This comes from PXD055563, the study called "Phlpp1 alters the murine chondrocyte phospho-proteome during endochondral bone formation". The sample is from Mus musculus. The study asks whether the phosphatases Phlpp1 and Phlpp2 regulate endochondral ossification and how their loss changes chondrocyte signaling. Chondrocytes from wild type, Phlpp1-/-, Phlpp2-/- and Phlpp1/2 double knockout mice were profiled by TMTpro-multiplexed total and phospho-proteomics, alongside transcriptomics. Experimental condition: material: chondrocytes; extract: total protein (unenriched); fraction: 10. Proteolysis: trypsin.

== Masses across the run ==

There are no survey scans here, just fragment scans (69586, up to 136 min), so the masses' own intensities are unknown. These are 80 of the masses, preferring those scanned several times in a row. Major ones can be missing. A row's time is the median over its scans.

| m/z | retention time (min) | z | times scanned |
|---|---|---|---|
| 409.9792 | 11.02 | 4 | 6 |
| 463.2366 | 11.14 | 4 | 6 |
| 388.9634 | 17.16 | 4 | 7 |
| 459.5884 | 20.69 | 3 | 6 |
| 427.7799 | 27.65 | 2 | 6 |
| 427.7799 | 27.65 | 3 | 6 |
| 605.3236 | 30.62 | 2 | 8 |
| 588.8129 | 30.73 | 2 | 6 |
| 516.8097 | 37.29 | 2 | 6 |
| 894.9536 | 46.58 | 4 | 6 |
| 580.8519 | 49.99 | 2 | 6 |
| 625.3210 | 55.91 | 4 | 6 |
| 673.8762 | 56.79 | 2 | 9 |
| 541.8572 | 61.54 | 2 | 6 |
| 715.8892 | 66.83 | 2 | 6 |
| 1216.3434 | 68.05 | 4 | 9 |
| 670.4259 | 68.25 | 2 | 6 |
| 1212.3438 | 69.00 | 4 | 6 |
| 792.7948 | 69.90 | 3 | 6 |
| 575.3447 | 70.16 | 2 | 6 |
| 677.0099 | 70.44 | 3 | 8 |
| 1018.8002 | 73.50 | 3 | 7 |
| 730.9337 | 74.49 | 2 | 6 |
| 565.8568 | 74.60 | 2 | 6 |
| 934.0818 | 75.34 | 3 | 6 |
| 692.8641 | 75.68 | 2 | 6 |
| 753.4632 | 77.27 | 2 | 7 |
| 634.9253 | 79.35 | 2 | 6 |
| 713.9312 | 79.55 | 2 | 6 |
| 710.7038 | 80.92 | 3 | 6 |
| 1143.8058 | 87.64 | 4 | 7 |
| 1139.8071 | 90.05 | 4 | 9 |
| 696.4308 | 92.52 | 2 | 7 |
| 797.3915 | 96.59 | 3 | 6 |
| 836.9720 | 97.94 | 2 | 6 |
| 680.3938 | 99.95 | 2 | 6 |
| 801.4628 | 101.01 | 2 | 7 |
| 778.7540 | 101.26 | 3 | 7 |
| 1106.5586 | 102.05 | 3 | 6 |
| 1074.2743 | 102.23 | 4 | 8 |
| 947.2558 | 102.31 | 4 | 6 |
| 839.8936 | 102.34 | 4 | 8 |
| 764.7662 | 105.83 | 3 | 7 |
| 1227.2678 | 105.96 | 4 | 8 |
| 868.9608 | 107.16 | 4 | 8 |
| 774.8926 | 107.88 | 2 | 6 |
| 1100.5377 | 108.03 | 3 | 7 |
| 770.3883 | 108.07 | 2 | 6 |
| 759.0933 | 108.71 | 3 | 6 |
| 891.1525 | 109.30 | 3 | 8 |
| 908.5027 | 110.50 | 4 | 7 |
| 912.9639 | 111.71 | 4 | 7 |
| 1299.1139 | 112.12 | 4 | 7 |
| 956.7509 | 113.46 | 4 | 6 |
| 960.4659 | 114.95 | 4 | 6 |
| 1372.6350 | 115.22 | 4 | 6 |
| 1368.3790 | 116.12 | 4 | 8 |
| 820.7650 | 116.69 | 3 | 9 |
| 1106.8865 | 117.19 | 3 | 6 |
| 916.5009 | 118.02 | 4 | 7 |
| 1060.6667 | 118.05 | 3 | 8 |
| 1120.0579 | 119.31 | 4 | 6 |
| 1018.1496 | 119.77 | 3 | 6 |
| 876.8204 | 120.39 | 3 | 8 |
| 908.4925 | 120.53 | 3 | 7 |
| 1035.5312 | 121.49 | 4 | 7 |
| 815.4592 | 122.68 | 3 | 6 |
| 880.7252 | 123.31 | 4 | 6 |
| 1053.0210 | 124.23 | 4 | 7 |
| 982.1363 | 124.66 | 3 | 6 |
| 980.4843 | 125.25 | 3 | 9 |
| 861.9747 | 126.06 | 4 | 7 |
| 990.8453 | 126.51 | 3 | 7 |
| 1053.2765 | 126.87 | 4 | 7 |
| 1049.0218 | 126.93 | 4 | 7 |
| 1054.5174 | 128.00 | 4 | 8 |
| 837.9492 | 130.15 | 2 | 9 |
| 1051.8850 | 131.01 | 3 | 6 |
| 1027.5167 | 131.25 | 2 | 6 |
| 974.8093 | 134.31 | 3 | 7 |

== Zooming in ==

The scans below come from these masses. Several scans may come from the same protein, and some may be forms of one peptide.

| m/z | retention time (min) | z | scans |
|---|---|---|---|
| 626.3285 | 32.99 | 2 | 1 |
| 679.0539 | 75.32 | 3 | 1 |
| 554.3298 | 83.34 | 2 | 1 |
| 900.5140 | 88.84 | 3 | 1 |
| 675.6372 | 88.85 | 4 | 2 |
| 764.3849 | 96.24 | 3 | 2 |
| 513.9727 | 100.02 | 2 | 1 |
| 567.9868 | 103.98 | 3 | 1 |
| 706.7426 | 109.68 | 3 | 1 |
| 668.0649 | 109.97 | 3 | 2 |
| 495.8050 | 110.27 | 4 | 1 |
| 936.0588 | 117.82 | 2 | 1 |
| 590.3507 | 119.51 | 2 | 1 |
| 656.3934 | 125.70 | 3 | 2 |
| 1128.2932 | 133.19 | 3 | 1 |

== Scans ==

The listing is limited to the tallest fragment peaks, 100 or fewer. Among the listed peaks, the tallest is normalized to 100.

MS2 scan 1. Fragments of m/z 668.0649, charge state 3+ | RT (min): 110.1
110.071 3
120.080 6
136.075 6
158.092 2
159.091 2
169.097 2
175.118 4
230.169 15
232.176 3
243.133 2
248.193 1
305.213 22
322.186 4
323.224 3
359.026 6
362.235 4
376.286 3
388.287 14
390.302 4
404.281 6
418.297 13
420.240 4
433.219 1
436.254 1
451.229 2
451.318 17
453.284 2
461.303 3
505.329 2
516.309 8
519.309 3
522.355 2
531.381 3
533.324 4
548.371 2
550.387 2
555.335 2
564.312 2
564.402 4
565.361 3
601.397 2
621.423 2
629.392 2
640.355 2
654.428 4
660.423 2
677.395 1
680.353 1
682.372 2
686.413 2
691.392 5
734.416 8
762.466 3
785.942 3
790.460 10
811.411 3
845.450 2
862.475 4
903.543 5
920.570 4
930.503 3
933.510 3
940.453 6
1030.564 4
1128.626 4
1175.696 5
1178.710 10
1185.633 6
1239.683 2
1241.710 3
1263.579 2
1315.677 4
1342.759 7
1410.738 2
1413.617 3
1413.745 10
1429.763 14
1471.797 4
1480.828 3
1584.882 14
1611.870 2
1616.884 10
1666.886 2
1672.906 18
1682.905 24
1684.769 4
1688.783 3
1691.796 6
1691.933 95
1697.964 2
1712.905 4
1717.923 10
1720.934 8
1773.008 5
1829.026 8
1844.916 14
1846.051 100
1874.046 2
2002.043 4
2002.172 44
Best match: no confident match

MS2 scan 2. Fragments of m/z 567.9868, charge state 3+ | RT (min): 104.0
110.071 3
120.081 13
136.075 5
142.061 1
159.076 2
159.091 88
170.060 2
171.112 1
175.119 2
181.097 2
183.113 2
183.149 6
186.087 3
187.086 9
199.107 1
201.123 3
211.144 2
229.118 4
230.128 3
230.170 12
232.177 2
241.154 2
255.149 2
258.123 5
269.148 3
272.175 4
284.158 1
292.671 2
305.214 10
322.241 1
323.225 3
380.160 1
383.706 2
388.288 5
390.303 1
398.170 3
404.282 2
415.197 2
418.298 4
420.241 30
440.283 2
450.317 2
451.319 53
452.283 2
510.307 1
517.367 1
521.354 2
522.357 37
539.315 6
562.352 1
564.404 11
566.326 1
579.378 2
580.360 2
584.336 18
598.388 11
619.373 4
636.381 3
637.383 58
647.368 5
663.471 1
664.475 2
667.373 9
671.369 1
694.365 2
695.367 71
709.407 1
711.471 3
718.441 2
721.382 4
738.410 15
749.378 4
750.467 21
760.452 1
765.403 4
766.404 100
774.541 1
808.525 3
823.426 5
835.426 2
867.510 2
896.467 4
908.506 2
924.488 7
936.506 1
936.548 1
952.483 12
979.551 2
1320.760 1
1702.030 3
Best match: [+304.2071]-DFQAWLDAK[+304.2071] (almost certain)
Peak annotations: b4 = 766.404 | imm W = 159.091 | b3 = 695.367 | y3 = 637.383 | y1 = 451.319 | y2 = 522.357 | b1 = 420.241 | y4 = 750.467 | a4 = 738.410 | imm F = 120.081 | b5 = 952.483 | cleaved tag = 305.214 | a3 = 667.373 | a5 = 924.488 | a2 = 539.315 | int. AW = 258.123 | y3-H2O = 619.373 | b4-NH3 = 749.378 | int. LD = 229.118 | int. AW-CO = 230.128 | int. LD-CO = 201.123 | int. WLD = 415.197 | y5 = 936.548

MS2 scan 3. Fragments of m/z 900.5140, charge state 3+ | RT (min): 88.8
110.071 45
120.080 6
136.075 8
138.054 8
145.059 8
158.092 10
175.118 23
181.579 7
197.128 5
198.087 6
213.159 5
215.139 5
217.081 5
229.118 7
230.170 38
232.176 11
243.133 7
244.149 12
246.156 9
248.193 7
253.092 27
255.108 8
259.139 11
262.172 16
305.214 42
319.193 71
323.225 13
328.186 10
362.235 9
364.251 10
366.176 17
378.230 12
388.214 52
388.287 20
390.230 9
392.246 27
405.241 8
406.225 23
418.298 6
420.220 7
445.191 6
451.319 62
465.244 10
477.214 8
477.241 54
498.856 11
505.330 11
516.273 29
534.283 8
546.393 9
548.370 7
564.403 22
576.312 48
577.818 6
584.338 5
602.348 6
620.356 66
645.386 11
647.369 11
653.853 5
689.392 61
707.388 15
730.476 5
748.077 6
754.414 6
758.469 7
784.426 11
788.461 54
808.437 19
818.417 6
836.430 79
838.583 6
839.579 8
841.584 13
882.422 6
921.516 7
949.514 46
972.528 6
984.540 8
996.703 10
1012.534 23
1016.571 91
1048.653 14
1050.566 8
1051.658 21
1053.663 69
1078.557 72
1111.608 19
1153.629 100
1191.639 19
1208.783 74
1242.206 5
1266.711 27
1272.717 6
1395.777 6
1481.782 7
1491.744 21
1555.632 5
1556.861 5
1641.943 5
Best match: [+304.2071]-SLDSELEIANDPDK[+304.2071]IK[+304.2071] (almost certain)
Peak annotations: b5 = 836.430 | y5 = 1208.783 | b7 = 1078.557 | b3 = 620.356 | y1 = 451.319 | b6 = 949.514 | cleaved tag = 305.214 | b1 = 392.246 | y2 = 564.403 | b11 = 1491.744 | b8 = 1191.639 | a5 = 808.437 | b4 = 707.388 | b2 = 505.330 | y3²⁺ = 498.856 | int. PDK[+304.2071] = 645.386 | a1 = 364.251 | y3 = 996.703 | y2-H2O = 546.393 | a7 = 1050.566 | a6 = 921.516 | int. PDK[+304.2071]I = 758.469 | b3-H2O = 602.348 | b5-H2O = 818.417 | int. LDSE = 445.191

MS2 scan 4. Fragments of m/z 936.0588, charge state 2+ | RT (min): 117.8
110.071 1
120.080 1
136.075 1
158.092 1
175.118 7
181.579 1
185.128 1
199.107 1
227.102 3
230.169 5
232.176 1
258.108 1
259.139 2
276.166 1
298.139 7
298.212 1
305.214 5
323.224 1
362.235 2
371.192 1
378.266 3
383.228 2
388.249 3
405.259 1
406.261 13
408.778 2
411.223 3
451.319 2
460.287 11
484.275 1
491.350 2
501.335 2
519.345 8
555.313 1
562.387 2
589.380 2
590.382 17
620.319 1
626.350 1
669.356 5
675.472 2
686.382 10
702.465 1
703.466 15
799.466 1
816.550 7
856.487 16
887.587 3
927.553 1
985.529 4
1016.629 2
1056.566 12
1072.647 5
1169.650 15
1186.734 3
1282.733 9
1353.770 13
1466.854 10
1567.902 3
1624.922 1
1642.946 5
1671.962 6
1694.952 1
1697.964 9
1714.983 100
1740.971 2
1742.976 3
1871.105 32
Best match: not identified

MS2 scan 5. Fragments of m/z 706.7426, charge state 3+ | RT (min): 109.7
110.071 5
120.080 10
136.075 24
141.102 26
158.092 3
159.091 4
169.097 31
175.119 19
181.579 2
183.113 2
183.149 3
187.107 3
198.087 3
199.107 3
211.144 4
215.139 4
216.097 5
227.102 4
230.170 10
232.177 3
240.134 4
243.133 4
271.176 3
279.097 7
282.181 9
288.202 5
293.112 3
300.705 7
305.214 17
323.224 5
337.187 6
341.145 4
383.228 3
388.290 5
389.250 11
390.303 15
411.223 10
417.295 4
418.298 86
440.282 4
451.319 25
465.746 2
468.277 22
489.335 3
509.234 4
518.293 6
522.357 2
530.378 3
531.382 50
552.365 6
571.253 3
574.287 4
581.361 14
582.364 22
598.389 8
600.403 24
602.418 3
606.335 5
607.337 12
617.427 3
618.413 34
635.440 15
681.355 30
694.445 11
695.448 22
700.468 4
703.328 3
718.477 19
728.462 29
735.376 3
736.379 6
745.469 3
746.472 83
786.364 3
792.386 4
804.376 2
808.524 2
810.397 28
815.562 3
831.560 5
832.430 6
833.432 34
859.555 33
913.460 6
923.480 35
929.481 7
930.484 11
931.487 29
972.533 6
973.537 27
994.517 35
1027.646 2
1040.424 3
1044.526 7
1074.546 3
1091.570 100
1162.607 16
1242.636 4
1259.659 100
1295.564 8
Best match: [+304.2071]-IISQLPAPALEYETLR (almost certain)
Peak annotations: y11 = 1259.659 | y9 = 1091.570 | b1 = 418.298 | b4 = 746.472 | b2 = 531.382 | y8 = 994.517 | y7 = 923.480 | b3 = 618.413 | b5 = 859.555 | int. PA = 169.097 | y5 = 681.355 | b4-H2O = 728.462 | y6 = 810.397 | int. PA-CO = 141.102 | imm Y = 136.075 | b3-H2O = 600.403 | a4 = 718.477 | y1 = 175.119 | cleaved tag = 305.214 | y10 = 1162.607 | a1 = 390.303 | y3 = 389.250 | int. PALE = 411.223 | int. LPA = 282.181 | int. PAPA = 337.187 | y4 = 518.293 | a5 = 831.560 | y2 = 288.202 | int. SQ = 216.097 | int. LP = 211.144 | int. LE = 243.133 | int. PALEY = 574.287 | y6-H2O = 792.386 | int. APA = 240.134 | int. TL = 215.139 | y11-NH3 = 1242.636 | int. PALEYE = 703.328 | y2-NH3 = 271.176 | int. SQ-H2O = 198.087 | y9-NH3 = 1074.546 | int. EY = 293.112 | y1-NH3 = 158.092 | int. LP-CO = 183.149 | b7 = 1027.646
Apparently also in the isolation window: [+304.2071]-YLLYDVNPPEGFNLR, charge 3, m/z 705.38; its peaks: b2 = 581.361 | y5 = 606.335 | b3 = 694.445 | y6 = 735.376 | y7 = 832.430 | y8 = 929.481 | b5 = 972.533

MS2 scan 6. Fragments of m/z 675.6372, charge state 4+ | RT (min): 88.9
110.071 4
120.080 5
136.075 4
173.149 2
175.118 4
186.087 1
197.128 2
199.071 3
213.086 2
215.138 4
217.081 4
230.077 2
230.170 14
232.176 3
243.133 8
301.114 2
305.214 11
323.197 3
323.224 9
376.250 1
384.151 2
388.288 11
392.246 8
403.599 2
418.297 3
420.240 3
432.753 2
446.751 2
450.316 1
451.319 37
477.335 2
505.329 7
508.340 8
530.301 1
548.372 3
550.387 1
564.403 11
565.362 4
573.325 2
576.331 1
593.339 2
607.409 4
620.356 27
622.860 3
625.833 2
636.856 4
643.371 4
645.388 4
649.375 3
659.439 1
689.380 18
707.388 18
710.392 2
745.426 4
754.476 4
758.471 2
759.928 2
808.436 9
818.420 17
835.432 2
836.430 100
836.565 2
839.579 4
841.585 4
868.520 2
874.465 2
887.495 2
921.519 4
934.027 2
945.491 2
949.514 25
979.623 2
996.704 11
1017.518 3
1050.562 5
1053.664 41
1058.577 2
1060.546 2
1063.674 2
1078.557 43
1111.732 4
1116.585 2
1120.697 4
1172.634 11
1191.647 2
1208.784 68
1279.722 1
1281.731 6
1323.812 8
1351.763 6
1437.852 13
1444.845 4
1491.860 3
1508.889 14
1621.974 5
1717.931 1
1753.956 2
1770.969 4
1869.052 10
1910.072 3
Same neutral mass as scan 3, at another charge and at about the same time. Shared peaks include scan 3's b5, b6, b7, b8, y1, y2, y3 and y5.
Best match: [+304.2071]-SLDSELEIANDPDK[+304.2071]IK[+304.2071] (almost certain)
Peak annotations: b5 = 836.430 | y5 = 1208.784 | b7 = 1078.557 | y1 = 451.319 | b3 = 620.356 | b6 = 949.514 | b4 = 707.388 | b4-H2O = 689.380 | b5-H2O = 818.420 | y8 = 1508.889 | y7 = 1437.852 | cleaved tag = 305.214 | y3 = 996.704 | y2 = 564.403 | a5 = 808.436 | int. EL = 243.133 | y6 = 1323.812 | b1 = 392.246 | b2 = 505.329 | y9 = 1621.974 | a7 = 1050.562 | int. PDK[+304.2071] = 645.388 | int. SE = 217.081 | int. EL-CO = 215.138 | a6 = 921.519 | y4 = 1111.732 | int. SE-H2O = 199.071 | y8-NH3 = 1491.860 | int. AND = 301.114 | int. PDK[+304.2071]I = 758.471 | b8 = 1191.647 | int. DP = 213.086 | b7-H2O = 1060.546 | a2 = 477.335 | int. ND = 230.077 | y5³⁺ = 403.599 | int. AN = 186.087

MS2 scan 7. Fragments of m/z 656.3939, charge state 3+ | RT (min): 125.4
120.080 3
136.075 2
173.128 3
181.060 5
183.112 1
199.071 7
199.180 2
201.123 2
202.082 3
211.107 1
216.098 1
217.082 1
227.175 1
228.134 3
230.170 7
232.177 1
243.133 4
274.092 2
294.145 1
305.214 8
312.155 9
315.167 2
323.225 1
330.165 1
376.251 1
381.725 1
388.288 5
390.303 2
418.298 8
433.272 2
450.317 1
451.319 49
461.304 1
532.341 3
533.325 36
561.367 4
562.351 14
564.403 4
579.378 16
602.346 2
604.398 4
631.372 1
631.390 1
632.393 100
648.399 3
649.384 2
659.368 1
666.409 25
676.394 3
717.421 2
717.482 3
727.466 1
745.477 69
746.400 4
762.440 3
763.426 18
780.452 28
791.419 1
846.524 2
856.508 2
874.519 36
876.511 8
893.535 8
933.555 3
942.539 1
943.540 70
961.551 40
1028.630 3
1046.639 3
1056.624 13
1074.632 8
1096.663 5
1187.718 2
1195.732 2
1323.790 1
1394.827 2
Best match: [+304.2071]-LDVLESLLNSQK[+304.2071] (almost certain)
Peak annotations: b3 = 632.393 | b6-H2O = 943.540 | b4 = 745.477 | y1 = 451.319 | b6 = 961.551 | b5 = 874.519 | b2 = 533.325 | y4 = 780.452 | y3 = 666.409 | y4-NH3 = 763.426 | y2 = 579.378 | y2-NH3 = 562.351 | b7-H2O = 1056.624 | int. LES-H2O = 312.155 | b1 = 418.298 | cleaved tag = 305.214 | y5 = 893.535 | b7 = 1074.632 | y5-NH3 = 876.511 | int. ES-H2O = 199.071 | int. LE = 243.133 | y2-H2O = 561.367 | a3 = 604.398 | int. NS = 202.082 | a6 = 933.555 | int. LN = 228.134 | y3-H2O = 648.399 | a7 = 1046.639 | y4-H2O = 762.440 | int. SL-CO = 173.128 | a4 = 717.482 | int. SL = 201.123 | a5 = 846.524 | a1 = 390.303 | int. LNS = 315.167 | b8 = 1187.718 | int. LL-CO = 199.180 | y3-NH3 = 649.384 | b5-H2O = 856.508 | b4-H2O = 727.466 | int. SQ = 216.098 | int. SL-H2O = 183.112 | int. ES = 217.082 | y4-H2O²⁺ = 381.725 | int. LES = 330.165 | int. LL = 227.175

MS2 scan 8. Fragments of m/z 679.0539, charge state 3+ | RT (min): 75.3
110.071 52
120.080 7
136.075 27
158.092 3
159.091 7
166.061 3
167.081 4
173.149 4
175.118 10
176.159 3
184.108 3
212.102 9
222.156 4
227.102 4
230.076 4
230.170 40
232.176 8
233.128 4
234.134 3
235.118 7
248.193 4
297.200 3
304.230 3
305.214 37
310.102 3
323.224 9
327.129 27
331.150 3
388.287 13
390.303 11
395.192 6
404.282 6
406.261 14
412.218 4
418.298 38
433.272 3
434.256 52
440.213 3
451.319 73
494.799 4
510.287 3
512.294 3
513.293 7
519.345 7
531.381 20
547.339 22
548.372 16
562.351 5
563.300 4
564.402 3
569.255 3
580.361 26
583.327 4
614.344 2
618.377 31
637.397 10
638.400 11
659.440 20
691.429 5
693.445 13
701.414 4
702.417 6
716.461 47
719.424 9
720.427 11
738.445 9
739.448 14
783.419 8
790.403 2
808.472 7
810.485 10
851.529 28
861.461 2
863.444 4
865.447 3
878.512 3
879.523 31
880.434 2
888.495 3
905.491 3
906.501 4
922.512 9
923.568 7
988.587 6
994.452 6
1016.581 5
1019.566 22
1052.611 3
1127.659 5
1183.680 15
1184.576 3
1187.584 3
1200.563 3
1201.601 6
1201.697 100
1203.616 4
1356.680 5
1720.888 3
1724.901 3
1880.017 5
Best match: [+304.2071]-LLQGYHPNDIEK[+304.2071] (almost certain)
Peak annotations: y1 = 451.319 | imm H = 110.071 | b4 = 716.461 | b1 = 418.298 | cleaved tag = 305.214 | b5 = 879.523 | a5 = 851.529 | int. PND = 327.129 | imm Y = 136.075 | y2 = 580.361 | y6 = 1019.566 | b2 = 531.381 | b3 = 659.440 | y3 = 693.445 | a1 = 390.303 | y5 = 922.512 | y4 = 808.472 | a6 = 988.587 | b6 = 1016.581 | y2-H2O = 562.351 | y5-NH3 = 905.491 | int. PNDI = 440.213 | y6²⁺ = 510.287 | int. PNDIE = 569.255 | b8²⁺ = 614.344

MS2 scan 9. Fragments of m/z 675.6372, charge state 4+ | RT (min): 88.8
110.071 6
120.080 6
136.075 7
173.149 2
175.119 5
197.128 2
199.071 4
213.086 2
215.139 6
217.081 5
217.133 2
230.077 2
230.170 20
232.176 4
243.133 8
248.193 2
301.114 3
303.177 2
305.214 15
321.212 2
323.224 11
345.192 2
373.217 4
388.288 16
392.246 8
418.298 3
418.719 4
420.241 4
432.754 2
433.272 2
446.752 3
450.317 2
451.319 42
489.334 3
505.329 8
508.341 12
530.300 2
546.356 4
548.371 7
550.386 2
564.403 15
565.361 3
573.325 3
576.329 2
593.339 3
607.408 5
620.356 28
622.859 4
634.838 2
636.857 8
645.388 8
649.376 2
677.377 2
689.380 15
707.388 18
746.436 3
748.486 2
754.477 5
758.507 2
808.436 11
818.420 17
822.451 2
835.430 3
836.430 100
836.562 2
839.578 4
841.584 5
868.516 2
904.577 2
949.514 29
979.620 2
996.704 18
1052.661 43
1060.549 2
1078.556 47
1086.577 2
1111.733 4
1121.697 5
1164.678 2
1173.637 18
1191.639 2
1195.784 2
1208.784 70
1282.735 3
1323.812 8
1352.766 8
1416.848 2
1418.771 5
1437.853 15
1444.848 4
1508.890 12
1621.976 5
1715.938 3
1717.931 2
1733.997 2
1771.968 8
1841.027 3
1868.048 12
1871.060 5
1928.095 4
Same precursor as scan 6 and at about the same time. Shared peaks include that scan's y2, y3, y4, y5, y6, y7, y8 and y9.
Best match: [+304.2071]-SLDSELEIANDPDK[+304.2071]IK[+304.2071] (almost certain)
Peak annotations: b5 = 836.430 | y5 = 1208.784 | b7 = 1078.556 | y1 = 451.319 | b6 = 949.514 | b3 = 620.356 | y3 = 996.704 | b8-H2O = 1173.637 | b4 = 707.388 | b5-H2O = 818.420 | cleaved tag = 305.214 | y7 = 1437.853 | b4-H2O = 689.380 | y2 = 564.403 | y8 = 1508.890 | a5 = 808.436 | int. PDK[+304.2071] = 645.388 | b1 = 392.246 | b2 = 505.329 | y6 = 1323.812 | int. EL = 243.133 | int. EL-CO = 215.139 | int. SE = 217.081 | y9 = 1621.976 | int. SE-H2O = 199.071 | y4 = 1111.733 | y8-NH3²⁺ = 746.436 | int. AND = 301.114 | y10-NH3 = 1733.997 | int. DP = 213.086 | int. ND = 230.077 | b8 = 1191.639 | b7-H2O = 1060.549

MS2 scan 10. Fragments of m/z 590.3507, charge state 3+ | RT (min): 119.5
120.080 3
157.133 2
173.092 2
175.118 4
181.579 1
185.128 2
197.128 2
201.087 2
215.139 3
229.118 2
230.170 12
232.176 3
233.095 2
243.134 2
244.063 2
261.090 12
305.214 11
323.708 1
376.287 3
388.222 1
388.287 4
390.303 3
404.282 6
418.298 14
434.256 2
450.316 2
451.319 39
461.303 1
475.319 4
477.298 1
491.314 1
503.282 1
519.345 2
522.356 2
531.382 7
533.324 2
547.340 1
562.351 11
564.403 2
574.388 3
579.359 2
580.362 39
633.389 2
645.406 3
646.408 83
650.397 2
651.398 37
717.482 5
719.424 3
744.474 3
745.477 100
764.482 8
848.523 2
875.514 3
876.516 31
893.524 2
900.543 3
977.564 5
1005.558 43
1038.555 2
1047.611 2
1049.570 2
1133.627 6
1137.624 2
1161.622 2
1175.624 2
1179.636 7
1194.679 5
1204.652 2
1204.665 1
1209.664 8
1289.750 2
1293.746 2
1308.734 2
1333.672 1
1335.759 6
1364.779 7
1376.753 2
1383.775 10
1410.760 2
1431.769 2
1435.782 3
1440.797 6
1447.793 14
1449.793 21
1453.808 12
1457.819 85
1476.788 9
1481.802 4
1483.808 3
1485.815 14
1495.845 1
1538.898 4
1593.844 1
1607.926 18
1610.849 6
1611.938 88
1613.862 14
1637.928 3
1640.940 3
Best match: [+304.2071]-LLDVMELAEK[+304.2071] (almost certain)
Peak annotations: b4 = 745.477 | b3 = 646.408 | b6 = 1005.558 | y2 = 580.362 | y1 = 451.319 | y3 = 651.398 | b5 = 876.516 | b1 = 418.298 | int. ME = 261.090 | y2-H2O = 562.351 | cleaved tag = 305.214 | y4 = 764.482 | b2 = 531.382 | a4 = 717.482 | a6 = 977.564 | a1 = 390.303 | int. EL-CO = 215.139 | y5-H2O = 875.514 | y5 = 893.524 | int. AE-CO = 173.092 | int. LA-CO = 157.133 | a5 = 848.523 | int. LA = 185.128 | int. LD = 229.118 | y3-H2O = 633.389 | int. AE = 201.087 | int. ME-CO = 233.095 | int. EL = 243.134

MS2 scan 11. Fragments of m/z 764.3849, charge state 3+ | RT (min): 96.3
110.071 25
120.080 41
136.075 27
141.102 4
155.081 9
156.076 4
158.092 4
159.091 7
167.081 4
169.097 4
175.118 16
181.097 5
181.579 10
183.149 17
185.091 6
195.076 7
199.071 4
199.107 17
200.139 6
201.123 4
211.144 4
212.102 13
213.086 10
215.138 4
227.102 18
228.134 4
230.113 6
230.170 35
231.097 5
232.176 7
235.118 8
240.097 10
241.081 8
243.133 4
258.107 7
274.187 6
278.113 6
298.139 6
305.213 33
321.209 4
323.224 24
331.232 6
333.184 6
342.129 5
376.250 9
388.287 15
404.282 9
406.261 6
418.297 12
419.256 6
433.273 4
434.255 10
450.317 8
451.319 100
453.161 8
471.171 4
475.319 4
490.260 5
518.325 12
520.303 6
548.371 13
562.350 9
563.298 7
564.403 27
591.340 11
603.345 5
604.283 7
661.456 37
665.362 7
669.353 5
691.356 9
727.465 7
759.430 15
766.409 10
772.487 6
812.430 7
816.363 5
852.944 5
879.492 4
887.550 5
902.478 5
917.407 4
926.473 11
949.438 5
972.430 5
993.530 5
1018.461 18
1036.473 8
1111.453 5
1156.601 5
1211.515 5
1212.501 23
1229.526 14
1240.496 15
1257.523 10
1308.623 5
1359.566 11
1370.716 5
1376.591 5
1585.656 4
Best match: [+304.2071]-EEQEESVYNLYISEVR (highly likely)
Peak annotations: cleaved tag = 305.213 | imm Y = 136.075 | b6-H2O = 1018.461 | y1 = 175.118 | y6 = 766.409 | b1 = 434.255 | b3 = 691.356 | b6 = 1036.473 | b2 = 563.298 | y2 = 274.187 | a1 = 406.261 | y9 = 1156.601 | b5 = 949.438 | y4 = 490.260 | y8 = 993.530 | y5 = 603.345 | y1-NH3 = 158.092 | y7 = 879.492
Apparently also in the isolation window: [+304.2071]-VNM[+15.9949]FNPTLEAQYIK[+304.2071], charge 3, m/z 764.76; its peaks: y1 = 451.319 | b2 = 518.325 | y2 = 564.403 | b3 = 665.362 | y3 = 727.465 | b4 = 812.430 | b5 = 926.473

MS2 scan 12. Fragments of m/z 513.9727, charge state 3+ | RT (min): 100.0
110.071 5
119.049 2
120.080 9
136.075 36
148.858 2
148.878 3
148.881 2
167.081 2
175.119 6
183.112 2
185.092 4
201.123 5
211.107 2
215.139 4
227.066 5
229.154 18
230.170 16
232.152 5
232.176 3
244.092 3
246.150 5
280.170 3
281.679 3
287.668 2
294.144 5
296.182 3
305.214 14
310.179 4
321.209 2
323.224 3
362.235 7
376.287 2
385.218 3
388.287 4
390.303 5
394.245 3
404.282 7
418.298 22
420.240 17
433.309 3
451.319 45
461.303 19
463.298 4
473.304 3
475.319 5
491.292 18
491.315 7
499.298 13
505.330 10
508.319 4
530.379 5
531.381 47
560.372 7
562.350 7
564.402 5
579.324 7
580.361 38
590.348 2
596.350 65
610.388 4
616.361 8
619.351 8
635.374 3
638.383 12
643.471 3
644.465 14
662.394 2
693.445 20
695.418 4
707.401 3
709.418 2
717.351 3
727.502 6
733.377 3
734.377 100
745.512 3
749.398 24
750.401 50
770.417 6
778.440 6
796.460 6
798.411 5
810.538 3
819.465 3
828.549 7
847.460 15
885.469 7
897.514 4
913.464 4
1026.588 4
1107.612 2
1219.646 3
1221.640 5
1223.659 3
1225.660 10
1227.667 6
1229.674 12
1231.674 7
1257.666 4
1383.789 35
Best match: [+304.2071]-WQDILEK[+304.2071] (about even); or [+304.2071]-WQDIIEK[+304.2071] (about even)
Leucine and isoleucine cannot be told apart here.
Peak annotations for the leading candidate: b3 = 734.377 | y1 = 451.319 | y2 = 580.361 | y3 = 693.445 | b1 = 491.292 | b4 = 847.460 | cleaved tag = 305.214 | b2 = 619.351 | y2-H2O = 562.350 | a1 = 463.298 | y1-H2O = 433.309 | a4 = 819.465 | b3-NH3 = 717.351 | y2-H2O²⁺ = 281.679
Apparently also in the isolation window: [+304.2071]-ILITTVPPNLR, charge 3, m/z 514.33; its peaks: y1 = 175.119 | y4 = 499.298 | b2 = 531.381 | y5 = 596.350 | b3 = 644.465 | y6 = 695.418 | b4 = 745.512 | y7 = 796.460 | y8 = 897.514

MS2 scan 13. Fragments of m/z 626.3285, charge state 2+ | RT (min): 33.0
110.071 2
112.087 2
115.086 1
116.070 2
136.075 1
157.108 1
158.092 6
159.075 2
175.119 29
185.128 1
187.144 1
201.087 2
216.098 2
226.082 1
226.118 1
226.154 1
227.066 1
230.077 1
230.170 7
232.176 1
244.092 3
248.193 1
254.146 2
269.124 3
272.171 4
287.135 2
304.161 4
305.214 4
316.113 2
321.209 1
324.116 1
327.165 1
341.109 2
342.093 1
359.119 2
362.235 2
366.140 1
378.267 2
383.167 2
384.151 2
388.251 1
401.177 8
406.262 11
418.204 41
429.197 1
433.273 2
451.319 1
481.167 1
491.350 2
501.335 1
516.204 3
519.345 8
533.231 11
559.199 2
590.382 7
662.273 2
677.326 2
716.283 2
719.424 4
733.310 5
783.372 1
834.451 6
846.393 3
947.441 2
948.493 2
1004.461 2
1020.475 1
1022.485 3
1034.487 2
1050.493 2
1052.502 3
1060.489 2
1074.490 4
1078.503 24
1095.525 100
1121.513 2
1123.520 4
Best match: [+304.2071]-TIAEDNER (almost certain)
Peak annotations: y3 = 418.204 | y1 = 175.119 | b1 = 406.262 | y4 = 533.231 | b2 = 519.345 | y3-NH3 = 401.177 | b3 = 590.382 | b5 = 834.451 | y1-NH3 = 158.092 | y6 = 733.310 | cleaved tag = 305.214 | y2 = 304.161 | b4 = 719.424 | y7 = 846.393 | y4-NH3 = 516.204 | int. NE = 244.092 | y2-NH3 = 287.135 | int. EDN = 359.119 | a2 = 491.350 | int. EDN-H2O = 341.109 | int. AE = 201.087 | imm R-NH3 = 112.087 | int. AED = 316.113 | b6 = 948.493 | y5 = 662.273 | int. NE-CO = 216.098 | y6-NH3 = 716.283 | a1 = 378.267 | int. NE-H2O = 226.082 | int. DN = 230.077 | int. IA = 185.128 | int. IAED = 429.197 | y1-H2O = 157.108 | b2-H2O = 501.335

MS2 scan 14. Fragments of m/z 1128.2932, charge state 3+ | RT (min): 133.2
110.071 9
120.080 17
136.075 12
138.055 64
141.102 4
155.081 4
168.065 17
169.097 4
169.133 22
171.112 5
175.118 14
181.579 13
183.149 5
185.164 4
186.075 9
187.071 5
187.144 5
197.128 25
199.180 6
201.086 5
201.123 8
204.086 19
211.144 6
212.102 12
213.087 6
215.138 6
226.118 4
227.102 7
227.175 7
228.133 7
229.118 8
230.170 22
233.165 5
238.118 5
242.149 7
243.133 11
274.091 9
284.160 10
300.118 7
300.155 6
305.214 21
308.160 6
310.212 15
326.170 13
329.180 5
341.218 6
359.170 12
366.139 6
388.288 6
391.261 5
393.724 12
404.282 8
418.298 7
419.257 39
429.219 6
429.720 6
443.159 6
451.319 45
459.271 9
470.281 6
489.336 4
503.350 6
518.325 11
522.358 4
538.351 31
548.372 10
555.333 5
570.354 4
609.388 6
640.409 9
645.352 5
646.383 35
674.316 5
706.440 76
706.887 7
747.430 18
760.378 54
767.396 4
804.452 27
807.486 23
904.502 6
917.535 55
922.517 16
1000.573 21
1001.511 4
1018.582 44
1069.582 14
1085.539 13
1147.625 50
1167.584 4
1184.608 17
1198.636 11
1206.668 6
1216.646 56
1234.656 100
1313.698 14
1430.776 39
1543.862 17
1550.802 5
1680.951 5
Best match: [+304.2071]-NVQTGLTESPVLLETLAEIFDTPASK[+304.2071] at M+1 (almost certain)
Peak annotations: b9 = 1234.656 | y4 = 706.440 | b9-H2O = 1216.646 | b6 = 917.535 | b8 = 1147.625 | y1 = 451.319 | b7 = 1018.582 | b1 = 419.257 | b11 = 1430.776 | b3 = 646.383 | y2 = 538.351 | b5 = 804.452 | int. PV = 197.128 | y5 = 807.486 | int. PV-CO = 169.133 | cleaved tag = 305.214 | b7-H2O = 1000.573 | b4 = 747.430 | b12 = 1543.862 | imm F = 120.080 | y6 = 922.517 | int. PVL = 310.212 | b10-H2O = 1313.698 | y7 = 1069.582 | b2 = 518.325 | int. LE = 243.133 | int. SPV = 284.160 | int. LL = 227.175 | int. VQ = 228.133 | int. LT = 215.138 | int. LL-CO = 199.180 | y3 = 609.388 | a9 = 1206.668 | y6-H2O = 904.502 | int. LT-CO = 187.144 | int. GL = 171.112 | a1 = 391.261 | int. VQT = 329.180 | int. AE = 201.086 | int. PA = 169.097 | int. PA-CO = 141.102

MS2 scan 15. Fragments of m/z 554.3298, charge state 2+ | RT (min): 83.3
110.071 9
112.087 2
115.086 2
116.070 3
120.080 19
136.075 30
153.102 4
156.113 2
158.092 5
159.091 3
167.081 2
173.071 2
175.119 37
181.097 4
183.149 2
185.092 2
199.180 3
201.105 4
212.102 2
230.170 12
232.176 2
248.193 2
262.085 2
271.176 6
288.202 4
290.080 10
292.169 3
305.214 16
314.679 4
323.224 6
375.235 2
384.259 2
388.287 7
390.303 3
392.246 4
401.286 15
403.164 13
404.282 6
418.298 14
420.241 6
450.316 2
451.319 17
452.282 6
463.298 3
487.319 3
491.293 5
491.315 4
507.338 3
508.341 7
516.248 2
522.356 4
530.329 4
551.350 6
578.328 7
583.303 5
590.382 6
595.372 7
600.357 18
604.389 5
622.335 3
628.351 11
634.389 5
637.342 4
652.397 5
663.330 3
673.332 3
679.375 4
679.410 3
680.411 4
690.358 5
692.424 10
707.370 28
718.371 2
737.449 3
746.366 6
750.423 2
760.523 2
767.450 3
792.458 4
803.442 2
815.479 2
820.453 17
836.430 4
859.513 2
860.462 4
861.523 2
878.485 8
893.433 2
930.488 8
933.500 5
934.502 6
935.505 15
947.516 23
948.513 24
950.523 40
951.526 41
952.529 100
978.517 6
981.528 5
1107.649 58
Best match: [+304.2071]-AMAEILR (less likely)
Peak annotations: precursor = 1107.649 | y1 = 175.119 | b4 = 707.370 | b5 = 820.453 | cleaved tag = 305.214 | y3 = 401.286 | b3 = 578.328 | y2-NH3 = 271.176 | y1-NH3 = 158.092 | a4 = 679.375 | a5 = 792.458 | y4 = 530.329 | y2 = 288.202 | y3-NH3 = 384.259 | imm R-NH3 = 112.087

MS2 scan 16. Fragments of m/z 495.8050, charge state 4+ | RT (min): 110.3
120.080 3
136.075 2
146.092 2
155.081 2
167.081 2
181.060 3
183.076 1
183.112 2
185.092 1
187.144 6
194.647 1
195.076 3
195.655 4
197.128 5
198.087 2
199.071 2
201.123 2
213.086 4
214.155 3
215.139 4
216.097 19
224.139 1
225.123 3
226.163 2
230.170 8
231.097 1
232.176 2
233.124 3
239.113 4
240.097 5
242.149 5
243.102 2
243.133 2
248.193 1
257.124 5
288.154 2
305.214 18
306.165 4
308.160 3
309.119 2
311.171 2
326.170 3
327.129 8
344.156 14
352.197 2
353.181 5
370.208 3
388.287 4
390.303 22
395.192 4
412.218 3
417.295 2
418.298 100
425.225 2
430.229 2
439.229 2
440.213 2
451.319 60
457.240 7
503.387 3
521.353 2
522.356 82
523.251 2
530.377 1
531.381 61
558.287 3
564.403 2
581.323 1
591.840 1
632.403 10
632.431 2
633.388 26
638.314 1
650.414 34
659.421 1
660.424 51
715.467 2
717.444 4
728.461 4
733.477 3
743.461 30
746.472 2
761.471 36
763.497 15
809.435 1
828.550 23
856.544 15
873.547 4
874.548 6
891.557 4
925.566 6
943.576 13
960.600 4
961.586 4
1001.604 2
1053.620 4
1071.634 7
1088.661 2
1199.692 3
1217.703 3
Best match: [+304.2071]-IIETLSQQLQAK[+304.2071] (almost certain)
Peak annotations: b1 = 418.298 | y2 = 522.356 | b2 = 531.381 | y1 = 451.319 | b3 = 660.424 | b4 = 761.471 | y3 = 650.414 | b4-H2O = 743.461 | y3-NH3 = 633.388 | a1 = 390.303 | int. SQ = 216.097 | cleaved tag = 305.214 | b5-H2O = 856.544 | y4 = 763.497 | int. SQQ = 344.156 | b6-H2O = 943.576 | y3-H2O = 632.403 | int. LSQQ = 457.240 | b7-H2O = 1071.634 | b5 = 874.548 | int. TL-CO = 187.144 | int. QQ = 257.124 | int. TL-H2O = 197.128 | int. QL = 242.149 | int. ET-H2O = 213.086 | int. TL = 215.139 | b6 = 961.586 | y5 = 891.557 | a2 = 503.387 | b8-H2O = 1199.692 | int. IE-H2O = 225.123 | a4 = 733.477 | int. QQL = 370.208 | int. QL-CO = 214.155 | b8 = 1217.703 | int. SQ-H2O = 198.087 | a3 = 632.431 | int. IE = 243.133 | y1²⁺ = 226.163 | int. LS = 201.123 | int. TLSQ = 430.229 | y4-NH3 = 746.472 | int. LS-H2O = 183.112 | int. ET = 231.097

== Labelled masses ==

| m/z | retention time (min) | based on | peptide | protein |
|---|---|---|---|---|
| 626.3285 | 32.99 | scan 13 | [+304.2071]-TIAEDNER | Dst |
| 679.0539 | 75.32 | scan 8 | [+304.2071]-LLQGYHPNDIEK[+304.2071] | Dst |
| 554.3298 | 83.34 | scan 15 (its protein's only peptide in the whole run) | [+304.2071]-AMAEILR (only a guess) | Grm2 (or a close relative), if the peptide is right (rests on one peptide) |
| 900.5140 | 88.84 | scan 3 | [+304.2071]-SLDSELEIANDPDK[+304.2071]IK[+304.2071] | Dst |
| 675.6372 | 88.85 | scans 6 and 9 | [+304.2071]-SLDSELEIANDPDK[+304.2071]IK[+304.2071] | Dst |
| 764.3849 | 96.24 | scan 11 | [+304.2071]-EEQEESVYNLYISEVR | Dst |
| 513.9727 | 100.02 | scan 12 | [+304.2071]-WQDILEK[+304.2071] (I or L uncertain) | Dst (or a close relative) |
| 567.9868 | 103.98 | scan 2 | [+304.2071]-DFQAWLDAK[+304.2071] | Dst |
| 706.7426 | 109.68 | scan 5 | [+304.2071]-IISQLPAPALEYETLR | Dst |
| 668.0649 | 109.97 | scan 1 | not assigned | - |
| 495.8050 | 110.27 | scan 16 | [+304.2071]-IIETLSQQLQAK[+304.2071] | Pfdn2 |
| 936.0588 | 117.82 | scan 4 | not assigned | - |
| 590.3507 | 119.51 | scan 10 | [+304.2071]-LLDVMELAEK[+304.2071] | Dst |
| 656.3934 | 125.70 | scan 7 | [+304.2071]-LDVLESLLNSQK[+304.2071] | Dst |
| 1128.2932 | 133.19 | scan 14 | [+304.2071]-NVQTGLTESPVLLETLAEIFDTPASK[+304.2071] at M+1 | Dst |

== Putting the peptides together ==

- Scans 2, 3, 5, 6, 7, 8, 9, 10, 11, 12, 13 and 14: 10 peptides of Dystonin (Dst, Q91ZU6). These scans cover residues 349-360, 1057-1072, 2854-2879, 4788-4796, 4810-4821, 5623-5630, 5781-5796, 5975-5984, 6289-6295 and 6548-6563 of its 7393 residues. 1 of the peptides could also come from a close relative.